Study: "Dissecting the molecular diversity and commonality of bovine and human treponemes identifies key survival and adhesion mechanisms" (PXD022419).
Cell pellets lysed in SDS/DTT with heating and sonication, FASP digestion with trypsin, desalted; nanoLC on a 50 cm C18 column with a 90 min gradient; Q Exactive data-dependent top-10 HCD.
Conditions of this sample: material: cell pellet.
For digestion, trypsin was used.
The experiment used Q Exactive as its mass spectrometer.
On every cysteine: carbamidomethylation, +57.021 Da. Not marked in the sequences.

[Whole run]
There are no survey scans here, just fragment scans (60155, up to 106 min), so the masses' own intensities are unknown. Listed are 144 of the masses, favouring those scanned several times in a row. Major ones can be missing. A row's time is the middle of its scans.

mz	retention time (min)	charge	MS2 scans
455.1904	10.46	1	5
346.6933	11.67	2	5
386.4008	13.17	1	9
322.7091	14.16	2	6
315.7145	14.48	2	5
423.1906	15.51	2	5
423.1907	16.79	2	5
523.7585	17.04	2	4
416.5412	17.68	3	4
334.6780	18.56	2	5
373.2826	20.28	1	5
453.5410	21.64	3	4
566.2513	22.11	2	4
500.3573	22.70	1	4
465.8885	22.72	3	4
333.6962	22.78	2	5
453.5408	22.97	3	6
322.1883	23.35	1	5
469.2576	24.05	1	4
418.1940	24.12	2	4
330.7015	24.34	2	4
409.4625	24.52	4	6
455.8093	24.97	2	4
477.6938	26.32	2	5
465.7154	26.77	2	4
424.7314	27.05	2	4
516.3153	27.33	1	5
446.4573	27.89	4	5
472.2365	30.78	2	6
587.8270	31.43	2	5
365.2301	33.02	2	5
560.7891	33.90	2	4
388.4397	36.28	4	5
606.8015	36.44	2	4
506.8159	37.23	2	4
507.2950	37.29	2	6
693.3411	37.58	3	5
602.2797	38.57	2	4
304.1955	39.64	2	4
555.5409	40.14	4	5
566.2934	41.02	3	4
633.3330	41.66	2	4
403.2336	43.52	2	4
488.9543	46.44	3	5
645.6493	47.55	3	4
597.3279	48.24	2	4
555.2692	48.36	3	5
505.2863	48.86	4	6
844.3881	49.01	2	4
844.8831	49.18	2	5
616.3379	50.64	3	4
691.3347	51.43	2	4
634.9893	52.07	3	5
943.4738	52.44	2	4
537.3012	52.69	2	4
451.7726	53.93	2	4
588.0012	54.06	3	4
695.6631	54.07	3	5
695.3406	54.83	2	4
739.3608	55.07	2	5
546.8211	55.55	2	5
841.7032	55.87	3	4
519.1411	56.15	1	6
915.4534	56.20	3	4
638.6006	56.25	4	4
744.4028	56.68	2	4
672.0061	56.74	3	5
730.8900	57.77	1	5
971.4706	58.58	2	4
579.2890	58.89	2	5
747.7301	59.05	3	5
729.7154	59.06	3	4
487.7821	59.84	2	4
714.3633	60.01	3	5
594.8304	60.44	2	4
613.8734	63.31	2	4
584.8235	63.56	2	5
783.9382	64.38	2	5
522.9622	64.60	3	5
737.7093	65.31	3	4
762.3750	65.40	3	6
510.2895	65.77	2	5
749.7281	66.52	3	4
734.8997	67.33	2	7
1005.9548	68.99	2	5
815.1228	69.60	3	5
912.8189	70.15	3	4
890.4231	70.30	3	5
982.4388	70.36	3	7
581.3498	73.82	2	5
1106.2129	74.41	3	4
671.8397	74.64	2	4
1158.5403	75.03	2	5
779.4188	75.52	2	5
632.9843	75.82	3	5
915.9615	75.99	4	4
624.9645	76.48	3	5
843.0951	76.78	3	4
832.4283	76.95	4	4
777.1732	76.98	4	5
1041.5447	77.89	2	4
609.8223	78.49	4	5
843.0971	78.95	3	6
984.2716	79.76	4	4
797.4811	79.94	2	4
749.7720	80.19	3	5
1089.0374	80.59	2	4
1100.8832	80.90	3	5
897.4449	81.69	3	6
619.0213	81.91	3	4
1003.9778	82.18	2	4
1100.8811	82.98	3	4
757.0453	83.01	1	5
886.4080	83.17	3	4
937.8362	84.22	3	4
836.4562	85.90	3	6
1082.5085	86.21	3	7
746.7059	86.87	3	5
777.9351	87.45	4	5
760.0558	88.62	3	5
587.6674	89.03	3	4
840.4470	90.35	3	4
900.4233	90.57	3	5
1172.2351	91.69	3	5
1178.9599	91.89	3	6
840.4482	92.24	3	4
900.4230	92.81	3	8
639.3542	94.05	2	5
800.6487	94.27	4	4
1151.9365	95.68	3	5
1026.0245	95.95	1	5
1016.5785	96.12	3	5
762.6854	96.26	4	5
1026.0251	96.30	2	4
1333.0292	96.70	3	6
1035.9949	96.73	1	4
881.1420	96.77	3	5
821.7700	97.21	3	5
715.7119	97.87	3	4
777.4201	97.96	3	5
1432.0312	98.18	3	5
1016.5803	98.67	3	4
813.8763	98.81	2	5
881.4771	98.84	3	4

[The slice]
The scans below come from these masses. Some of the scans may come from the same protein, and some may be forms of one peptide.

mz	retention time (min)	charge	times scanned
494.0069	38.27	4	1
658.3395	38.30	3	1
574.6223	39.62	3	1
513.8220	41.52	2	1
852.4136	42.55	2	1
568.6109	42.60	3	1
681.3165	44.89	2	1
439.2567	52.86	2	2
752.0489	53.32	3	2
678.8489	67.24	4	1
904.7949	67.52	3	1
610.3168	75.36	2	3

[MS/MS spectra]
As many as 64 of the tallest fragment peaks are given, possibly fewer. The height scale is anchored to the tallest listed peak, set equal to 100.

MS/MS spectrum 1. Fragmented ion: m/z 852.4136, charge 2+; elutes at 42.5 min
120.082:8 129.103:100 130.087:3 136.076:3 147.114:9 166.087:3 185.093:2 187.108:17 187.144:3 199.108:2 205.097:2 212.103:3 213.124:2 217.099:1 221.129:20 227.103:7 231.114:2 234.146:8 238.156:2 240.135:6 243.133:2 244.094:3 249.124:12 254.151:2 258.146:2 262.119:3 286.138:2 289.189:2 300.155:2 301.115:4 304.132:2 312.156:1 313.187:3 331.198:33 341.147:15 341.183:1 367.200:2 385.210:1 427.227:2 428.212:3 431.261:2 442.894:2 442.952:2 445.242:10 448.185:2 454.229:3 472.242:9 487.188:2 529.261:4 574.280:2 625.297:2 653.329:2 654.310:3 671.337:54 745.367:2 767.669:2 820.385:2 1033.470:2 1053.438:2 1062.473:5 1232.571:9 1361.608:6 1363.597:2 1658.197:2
Peak labels: F immonium 120.08, y1-H2O 129.10, y1-NH3 130.09, y1 147.11, internal PS 185.09, a2 187.11, internal PE-CO 199.11, internal NP 212.10, internal PE 227.10, y2 234.15, internal KE-H2O 240.14, internal IE 243.13, internal EN 244.09, internal KE 258.15, internal EGI 300.16, y3-H2O 313.19, y3 331.20, internal PEN 341.15, y4-H2O 427.23, y4-NH3 428.21, y4 445.24, b4-H2O 454.23, b4 472.24, b5 529.26, y5 574.28, y6-H2O 653.33, y6-NH3 654.31, y6 671.34, y13(2+) 745.37, b9 1033.47, y9 1062.47, y11 1232.57, y12 1361.61
Best match: DVKEGIEFDPENPSK (prob. 99%)
From: Phospho-sugar mutase (pgcA, A0A0B7H150, Treponema phagedenis)

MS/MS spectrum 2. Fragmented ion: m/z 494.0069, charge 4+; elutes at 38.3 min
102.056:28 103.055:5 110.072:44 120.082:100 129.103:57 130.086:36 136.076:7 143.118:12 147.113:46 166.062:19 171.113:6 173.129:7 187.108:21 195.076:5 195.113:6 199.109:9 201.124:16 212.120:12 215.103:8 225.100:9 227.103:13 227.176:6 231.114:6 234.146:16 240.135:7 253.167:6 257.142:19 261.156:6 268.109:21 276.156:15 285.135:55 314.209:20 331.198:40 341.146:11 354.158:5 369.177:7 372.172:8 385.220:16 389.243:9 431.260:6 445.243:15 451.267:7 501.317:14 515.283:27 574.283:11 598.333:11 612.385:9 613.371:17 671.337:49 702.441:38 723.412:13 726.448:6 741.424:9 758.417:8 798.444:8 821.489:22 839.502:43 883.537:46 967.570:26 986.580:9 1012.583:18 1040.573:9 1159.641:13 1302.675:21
Compared with scan 1, this peptide measures about 269.19 Da heavier. Shared peaks include scan 1's y1, y2, y3, y4, y5 and y6. Shifted by that mass: scan 1's b4 to 741.42 (b6 here), b5 to 798.44 (b7 here), b9 to 1302.68 (b11 here).
Peak labels: E immonium 102.06, F immonium 120.08, y1-H2O 129.10, y1-NH3 130.09, y1 147.11, y2 234.15, b2-NH3 253.17, y3 331.20, internal PEN 341.15, b3 385.22, y4 445.24, y5 574.28, b5 612.39, y6 671.34, b6-H2O 723.41, b6 741.42, b7 798.44, a9 1012.58, b9 1040.57, b11 1302.68
Best match: IRDVKEGIEFDPENPSK (prob. 99%)
From: Phospho-sugar mutase (pgcA, A0A0B7H150, Treponema phagedenis)
Probable second peptide in the scan: FHSLLLEK, charge 2, m/z 493.79; its peaks: y2 276.16, b2 285.14, y3 389.24, b5 598.33, y6 702.44, y7 839.50

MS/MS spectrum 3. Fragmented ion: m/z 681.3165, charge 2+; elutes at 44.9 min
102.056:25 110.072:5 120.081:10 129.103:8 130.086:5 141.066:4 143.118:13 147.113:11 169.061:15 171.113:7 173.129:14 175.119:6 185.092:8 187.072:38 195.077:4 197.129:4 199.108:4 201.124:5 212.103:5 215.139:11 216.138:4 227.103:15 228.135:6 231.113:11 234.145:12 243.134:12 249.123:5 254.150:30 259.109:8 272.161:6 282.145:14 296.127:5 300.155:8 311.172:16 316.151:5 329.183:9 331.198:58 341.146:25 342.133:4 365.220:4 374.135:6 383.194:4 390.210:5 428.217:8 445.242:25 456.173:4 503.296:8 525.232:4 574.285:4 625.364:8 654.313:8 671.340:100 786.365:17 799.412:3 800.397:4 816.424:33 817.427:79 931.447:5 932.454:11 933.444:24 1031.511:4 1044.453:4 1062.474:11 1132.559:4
Relative to scan 1, the neutral mass is about 342.19 Da lighter. Shared peaks include that scan's y1, y2, y3, y4, y5, y6 and y9. Moved by the same mass: that scan's b5 to 187.07 (b2 here).
Peak labels: a1 102.06, F immonium 120.08, y1-H2O 129.10, y1-NH3 130.09, internal GI-CO 143.12, y1 147.11, b2-H2O 169.06, internal GI 171.11, internal PS 185.09, b2 187.07, internal PE-CO 199.11, internal NP 212.10, internal IE-CO 215.14, y2-H2O 216.14, internal PE 227.10, y2 234.15, internal IE 243.13, a3 272.16, b3-H2O 282.15, b3 300.16, y3 331.20, internal PEN 341.15, internal DPE 342.13, y4-NH3 428.22, y4 445.24, internal DPEN 456.17, internal PENPS 525.23, y5 574.29, y6-NH3 654.31, y6 671.34, y7 786.37, y9 1062.47
Best match: EGIEFDPENPSK (prob. 99%)
From: Phospho-sugar mutase (pgcA, A0A0B7H150, Treponema phagedenis)
Probable second peptide in the scan: GGITVDPSELSQR, charge 2, m/z 679.85; its peaks: y1 175.12, b3 228.14, b4 329.18, y3 390.21, y4 503.30, y7 816.42, y8 931.45

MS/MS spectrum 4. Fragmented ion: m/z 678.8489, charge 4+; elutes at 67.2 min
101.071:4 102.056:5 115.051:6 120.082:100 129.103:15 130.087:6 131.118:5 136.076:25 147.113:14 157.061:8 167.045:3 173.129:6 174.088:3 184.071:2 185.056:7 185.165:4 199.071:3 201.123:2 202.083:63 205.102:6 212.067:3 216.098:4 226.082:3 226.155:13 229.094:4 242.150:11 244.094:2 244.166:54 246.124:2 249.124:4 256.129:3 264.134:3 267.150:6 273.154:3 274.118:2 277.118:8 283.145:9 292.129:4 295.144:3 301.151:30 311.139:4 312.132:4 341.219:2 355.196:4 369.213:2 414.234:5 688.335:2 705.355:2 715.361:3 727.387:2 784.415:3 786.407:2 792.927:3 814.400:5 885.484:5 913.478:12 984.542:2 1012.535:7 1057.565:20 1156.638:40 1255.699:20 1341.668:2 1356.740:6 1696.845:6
Peak labels: Q immonium 101.07, E immonium 102.06, F immonium 120.08, y1-H2O 129.10, y1-NH3 130.09, Y immonium 136.08, y1 147.11, internal TV-CO 173.13, a2 174.09, b2-H2O 184.07, b2-NH3 185.06, internal TV 201.12, b2 202.08, internal NT 216.10, internal EN-H2O 226.08, y2-H2O 226.16, internal NN 229.09, internal LQ 242.15, internal EN 244.09, y2 244.17, internal FE-CO 249.12, internal QY-CO 264.13, internal FF-CO 267.15, a3 273.15, internal FE 277.12, b3-H2O 283.15, internal QY 292.13, internal FF 295.14, b3 301.15, internal YF 311.14, internal VLQ 341.22, y3-H2O 355.20, b4 414.23, b6-NH3 688.34, b6 705.36, y7 715.36, y14-NH3(2+) 727.39, y15-NH3(2+) 784.42, y15(2+) 792.93, y10 1057.57, y11 1156.64, y12 1255.70, y13 1356.74, y16-NH3 1696.85
Best match: SNVLQYFFENNTVVSVRPSGTEPK (prob. 99%)
From: Phospho-sugar mutase (pgcA, A0A0B7H150, Treponema phagedenis)

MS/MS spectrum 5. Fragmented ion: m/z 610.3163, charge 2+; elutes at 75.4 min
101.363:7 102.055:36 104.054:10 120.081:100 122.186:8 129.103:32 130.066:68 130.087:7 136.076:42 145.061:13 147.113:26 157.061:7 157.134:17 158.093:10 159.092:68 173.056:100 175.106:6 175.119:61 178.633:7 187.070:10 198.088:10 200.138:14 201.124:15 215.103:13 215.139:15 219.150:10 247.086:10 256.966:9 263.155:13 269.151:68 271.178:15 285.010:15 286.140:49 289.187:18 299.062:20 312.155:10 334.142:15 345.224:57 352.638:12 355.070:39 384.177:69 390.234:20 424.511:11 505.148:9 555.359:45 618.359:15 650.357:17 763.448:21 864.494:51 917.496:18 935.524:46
Peak labels: none made
Best match: no peptide assigned

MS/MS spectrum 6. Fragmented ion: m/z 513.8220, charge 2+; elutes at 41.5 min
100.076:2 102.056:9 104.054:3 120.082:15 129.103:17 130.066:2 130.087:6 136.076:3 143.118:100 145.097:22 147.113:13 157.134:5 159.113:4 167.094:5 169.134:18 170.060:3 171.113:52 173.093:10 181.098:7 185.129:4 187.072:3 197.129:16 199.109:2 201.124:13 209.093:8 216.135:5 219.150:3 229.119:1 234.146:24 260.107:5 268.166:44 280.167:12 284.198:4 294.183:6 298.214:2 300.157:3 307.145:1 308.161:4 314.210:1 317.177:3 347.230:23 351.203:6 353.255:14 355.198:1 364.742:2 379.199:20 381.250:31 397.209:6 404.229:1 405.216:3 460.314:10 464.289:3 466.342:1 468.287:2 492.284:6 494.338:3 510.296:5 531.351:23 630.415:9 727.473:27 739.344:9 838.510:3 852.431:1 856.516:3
Peak labels: none made
Best match: unknown

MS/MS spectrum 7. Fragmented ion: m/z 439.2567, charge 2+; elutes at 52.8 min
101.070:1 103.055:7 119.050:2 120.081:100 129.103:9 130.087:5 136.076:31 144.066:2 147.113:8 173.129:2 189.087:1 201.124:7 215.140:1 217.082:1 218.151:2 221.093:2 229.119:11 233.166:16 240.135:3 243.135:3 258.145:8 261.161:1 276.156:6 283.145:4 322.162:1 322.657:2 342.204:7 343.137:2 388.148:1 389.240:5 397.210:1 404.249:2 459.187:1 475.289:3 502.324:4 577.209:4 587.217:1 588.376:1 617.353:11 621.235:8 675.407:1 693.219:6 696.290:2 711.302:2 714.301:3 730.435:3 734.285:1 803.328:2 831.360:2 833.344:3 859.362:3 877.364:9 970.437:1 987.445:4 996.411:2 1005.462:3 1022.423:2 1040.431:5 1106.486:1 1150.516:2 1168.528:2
Peak labels: F immonium 120.08, y1-H2O 129.10, y1-NH3 130.09, y1 147.11, internal ID-CO 201.12, internal LE-CO 215.14, internal ID 229.12, a2 233.17, internal LE 243.14, y2-H2O 258.15, b2 261.16, y2 276.16, internal IDL 342.20, y3 389.24, y4 502.32, y5 617.35, y6 730.44
Best match: FIDLLEK (prob. 99%)
From: Phospho-sugar mutase (pgcA, A0A0B7H150, Treponema phagedenis)

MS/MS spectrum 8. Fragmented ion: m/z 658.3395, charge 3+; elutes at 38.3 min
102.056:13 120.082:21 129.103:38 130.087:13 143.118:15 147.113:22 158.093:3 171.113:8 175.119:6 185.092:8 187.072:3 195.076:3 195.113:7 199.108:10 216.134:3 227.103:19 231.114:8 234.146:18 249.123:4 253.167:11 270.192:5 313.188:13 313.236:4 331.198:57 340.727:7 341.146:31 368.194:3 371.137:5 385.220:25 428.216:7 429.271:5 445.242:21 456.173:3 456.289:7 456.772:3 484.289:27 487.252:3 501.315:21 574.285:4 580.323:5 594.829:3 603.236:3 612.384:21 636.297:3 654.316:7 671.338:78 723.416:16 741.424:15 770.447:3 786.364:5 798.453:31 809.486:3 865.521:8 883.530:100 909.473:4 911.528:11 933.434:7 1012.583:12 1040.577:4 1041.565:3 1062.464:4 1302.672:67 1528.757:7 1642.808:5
The same neutral mass as scan 2, in a different charge state and at about the same time. Shared peaks include scan 2's b9, b11, y1, y2, y3, y4, y5 and y6.
Peak labels: E immonium 102.06, F immonium 120.08, y1-H2O 129.10, y1-NH3 130.09, internal GI-CO 143.12, y1 147.11, internal GI 171.11, internal PS 185.09, internal EG 187.07, internal PE-CO 199.11, y2-H2O 216.13, internal PE 227.10, y2 234.15, b2-NH3 253.17, b2 270.19, y3-H2O 313.19, y3 331.20, internal PEN 341.15, b3-NH3 368.19, b3 385.22, y4-NH3 428.22, y4 445.24, internal DPEN 456.17, b4 484.29, y5 574.29, b5 612.38, y6-NH3 654.32, y6 671.34, b6-H2O 723.42, b6 741.42, y7 786.36, b7 798.45, b8 911.53, y8 933.43, a9 1012.58, b9 1040.58, b11 1302.67, b13 1528.76, b14 1642.81
Best match: IRDVKEGIEFDPENPSK (prob. 99%)
From: Phospho-sugar mutase (pgcA, A0A0B7H150, Treponema phagedenis)

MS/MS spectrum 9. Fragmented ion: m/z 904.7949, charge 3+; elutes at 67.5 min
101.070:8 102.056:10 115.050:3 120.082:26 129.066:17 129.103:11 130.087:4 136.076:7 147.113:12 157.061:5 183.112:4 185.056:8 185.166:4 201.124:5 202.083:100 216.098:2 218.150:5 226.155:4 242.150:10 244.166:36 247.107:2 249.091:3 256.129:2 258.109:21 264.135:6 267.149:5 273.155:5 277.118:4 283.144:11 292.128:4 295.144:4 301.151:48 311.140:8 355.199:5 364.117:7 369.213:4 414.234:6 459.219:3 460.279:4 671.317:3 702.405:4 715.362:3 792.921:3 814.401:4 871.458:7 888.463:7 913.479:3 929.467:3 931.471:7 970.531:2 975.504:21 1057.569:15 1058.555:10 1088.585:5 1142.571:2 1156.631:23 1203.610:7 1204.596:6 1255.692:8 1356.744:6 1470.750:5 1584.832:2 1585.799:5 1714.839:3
Same neutral mass as scan 4, at another charge and at about the same time. The peaks in common include scan 4's y1, y2, y7, y10, y11, y12, y13 and y15(2+).
Peak labels: Q immonium 101.07, E immonium 102.06, F immonium 120.08, y1-H2O 129.10, y1-NH3 130.09, Y immonium 136.08, y1 147.11, internal TV-H2O 183.11, b2-NH3 185.06, internal TV 201.12, b2 202.08, internal NT 216.10, y2-H2O 226.16, internal LQ 242.15, y2 244.17, internal QY-CO 264.14, internal FF-CO 267.15, a3 273.16, internal FE 277.12, internal YF-CO 283.14, internal QY 292.13, internal FF 295.14, b3 301.15, internal YF 311.14, y3-H2O 355.20, b4 414.23, y7 715.36, y15(2+) 792.92, y8 871.46, y9 970.53, y10 1057.57, y11 1156.63, y12 1255.69, y13 1356.74, y15 1584.83
Best match: SNVLQYFFENNTVVSVRPSGTEPK (prob. 99%)
From: Phospho-sugar mutase (pgcA, A0A0B7H150, Treponema phagedenis)
Probable second peptide in the scan: GAEVTM[Oxidation]DISADLEELAK, charge 2, m/z 904.44; its peaks: b2 129.07, y2 218.15, b3 258.11, y4 460.28, y6 702.41, y8 888.46, y9 975.50, y10 1088.59, y11 1203.61

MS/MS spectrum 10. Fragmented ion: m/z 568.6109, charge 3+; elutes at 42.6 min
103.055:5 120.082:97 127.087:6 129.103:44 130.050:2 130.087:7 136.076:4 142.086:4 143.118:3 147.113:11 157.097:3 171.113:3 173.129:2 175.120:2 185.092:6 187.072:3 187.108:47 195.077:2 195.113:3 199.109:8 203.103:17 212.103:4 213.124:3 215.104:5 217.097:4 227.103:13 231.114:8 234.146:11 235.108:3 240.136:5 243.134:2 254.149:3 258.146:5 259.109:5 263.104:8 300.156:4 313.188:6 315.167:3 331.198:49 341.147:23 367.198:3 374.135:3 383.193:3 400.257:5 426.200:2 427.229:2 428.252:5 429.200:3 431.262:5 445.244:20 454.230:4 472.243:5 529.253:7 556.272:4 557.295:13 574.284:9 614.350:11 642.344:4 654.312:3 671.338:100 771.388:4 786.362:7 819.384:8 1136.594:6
The same neutral mass as scan 1, at another charge and at about the same time. The peaks in common include that scan's b4, b5, y1, y2, y3, y4, y5 and y6.
Peak labels: F immonium 120.08, y1-H2O 129.10, y1-NH3 130.09, internal GI-CO 143.12, y1 147.11, y3-H2O(2+) 157.10, internal GI 171.11, internal PS 185.09, internal EG 187.07, a2 187.11, internal PE-CO 199.11, internal NP 212.10, b2 215.10, internal PE 227.10, y2 234.15, internal FD-CO 235.11, internal KE-H2O 240.14, internal IE 243.13, internal KE 258.15, internal FD 263.10, internal EGI 300.16, y3-H2O 313.19, internal KEG 315.17, y3 331.20, internal PEN 341.15, y4-H2O 427.23, internal KEGI 428.25, internal EGIE 429.20, y4 445.24, b4-H2O 454.23, b4 472.24, b5 529.25, y5-H2O 556.27, y5 574.28, a6 614.35, b6 642.34, y6-NH3 654.31, y6 671.34, b7 771.39, y7 786.36
Best match: DVKEGIEFDPENPSK (prob. 99%)
From: Phospho-sugar mutase (pgcA, A0A0B7H150, Treponema phagedenis)

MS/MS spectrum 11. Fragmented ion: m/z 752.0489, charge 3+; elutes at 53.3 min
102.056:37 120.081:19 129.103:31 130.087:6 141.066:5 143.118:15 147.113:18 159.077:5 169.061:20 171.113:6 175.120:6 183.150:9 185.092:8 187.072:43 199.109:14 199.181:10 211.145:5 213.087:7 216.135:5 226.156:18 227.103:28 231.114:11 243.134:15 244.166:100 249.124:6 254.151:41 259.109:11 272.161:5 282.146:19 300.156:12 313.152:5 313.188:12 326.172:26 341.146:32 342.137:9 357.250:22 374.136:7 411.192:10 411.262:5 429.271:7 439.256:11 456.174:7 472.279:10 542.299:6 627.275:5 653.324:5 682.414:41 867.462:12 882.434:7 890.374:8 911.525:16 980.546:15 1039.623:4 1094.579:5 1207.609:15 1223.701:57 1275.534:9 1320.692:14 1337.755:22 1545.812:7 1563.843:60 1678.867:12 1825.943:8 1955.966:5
Against scan 3, this peptide measures about 892.51 Da heavier. Shared peaks include that scan's b2, b3 and y1. Shifted by that mass: that scan's y3 to 1223.70 (y11 here), y4 to 1337.76 (y12 here), y6 to 1563.84 (y14 here), y7 to 1678.87 (y15 here).
Peak labels: a1 102.06, F immonium 120.08, y1-H2O 129.10, y1-NH3 130.09, internal GI-CO 143.12, y1 147.11, a2 159.08, b2-H2O 169.06, internal GI 171.11, internal PI-CO 183.15, internal PS 185.09, b2 187.07, internal PE-CO 199.11, internal PI 211.15, internal DP 213.09, internal SK 216.14, y2-H2O 226.16, internal PE 227.10, internal IE 243.13, y2 244.17, a3 272.16, b3-H2O 282.15, b3 300.16, internal PSK 313.19, internal PID 326.17, internal PEN 341.15, y3 357.25, b4-H2O 411.19, internal PIDL 439.26, internal DPEN 456.17, y4 472.28, internal PENPSK 653.32, y6 682.41, y8 911.53, y9 1039.62, y11 1223.70, y12 1337.76, y14 1563.84, y15 1678.87, y16 1825.94
Best match: EGIEFDPENPSKTQPIDLPK (prob. 99%)
From: Phospho-sugar mutase (pgcA, A0A0B7H150, Treponema phagedenis)

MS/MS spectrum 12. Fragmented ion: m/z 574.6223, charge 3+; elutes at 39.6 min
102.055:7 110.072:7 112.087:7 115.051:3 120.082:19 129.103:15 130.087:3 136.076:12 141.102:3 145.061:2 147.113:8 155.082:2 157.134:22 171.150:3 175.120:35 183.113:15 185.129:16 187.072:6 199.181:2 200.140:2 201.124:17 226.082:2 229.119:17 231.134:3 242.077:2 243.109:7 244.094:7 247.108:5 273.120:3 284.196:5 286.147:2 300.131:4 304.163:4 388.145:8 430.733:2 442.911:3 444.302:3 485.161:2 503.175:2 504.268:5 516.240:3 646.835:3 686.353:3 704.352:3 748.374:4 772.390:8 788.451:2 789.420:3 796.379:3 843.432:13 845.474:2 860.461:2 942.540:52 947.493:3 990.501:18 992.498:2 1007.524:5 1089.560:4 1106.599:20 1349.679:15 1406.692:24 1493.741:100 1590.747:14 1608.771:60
Peak labels: E immonium 102.06, R-NH3 immonium 112.09, internal GG 115.05, F immonium 120.08, internal SG 145.06, y1 175.12, internal GE 187.07, a2 201.12, internal GGE-H2O 226.08, b2 229.12, internal GGE 244.09, y7(2+) 430.73, y3 444.30, y8(2+) 504.27, y11(2+) 646.84, y6-NH3 772.39, y6 789.42, y15-NH3(2+) 796.38, y7-NH3 843.43, y7 860.46, y8-NH3 990.50, y8 1007.52, y9-NH3 1089.56, y9 1106.60, y12 1349.68, y13 1406.69, y14 1493.74, y15-H2O 1590.75, y15 1608.77
Best match: IDSGGGEVFASEEIRR (prob. 99%)
From: Signal peptide peptidase SppA (sppA, A0A0B7GW95, Treponema phagedenis)

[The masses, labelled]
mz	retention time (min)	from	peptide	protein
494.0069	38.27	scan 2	IRDVKEGIEFDPENPSK	pgcA
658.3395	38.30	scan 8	IRDVKEGIEFDPENPSK	pgcA
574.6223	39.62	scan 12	IDSGGGEVFASEEIRR	sppA
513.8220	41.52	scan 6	unassigned	-
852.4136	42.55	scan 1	DVKEGIEFDPENPSK	pgcA
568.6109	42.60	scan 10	DVKEGIEFDPENPSK	pgcA
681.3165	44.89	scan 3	EGIEFDPENPSK	pgcA
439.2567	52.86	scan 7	FIDLLEK	pgcA
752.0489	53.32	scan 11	EGIEFDPENPSKTQPIDLPK	pgcA
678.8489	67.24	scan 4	SNVLQYFFENNTVVSVRPSGTEPK	pgcA
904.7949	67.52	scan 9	SNVLQYFFENNTVVSVRPSGTEPK	pgcA
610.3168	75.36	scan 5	unassigned	-

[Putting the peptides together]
- Scans 1, 2, 3, 4, 7, 8, 9, 10 and 11: 6 peptides of Phospho-sugar mutase (pgcA, A0A0B7H150, Treponema phagedenis). These scans cover residues 500-548 and 573-579 of its 585 residues.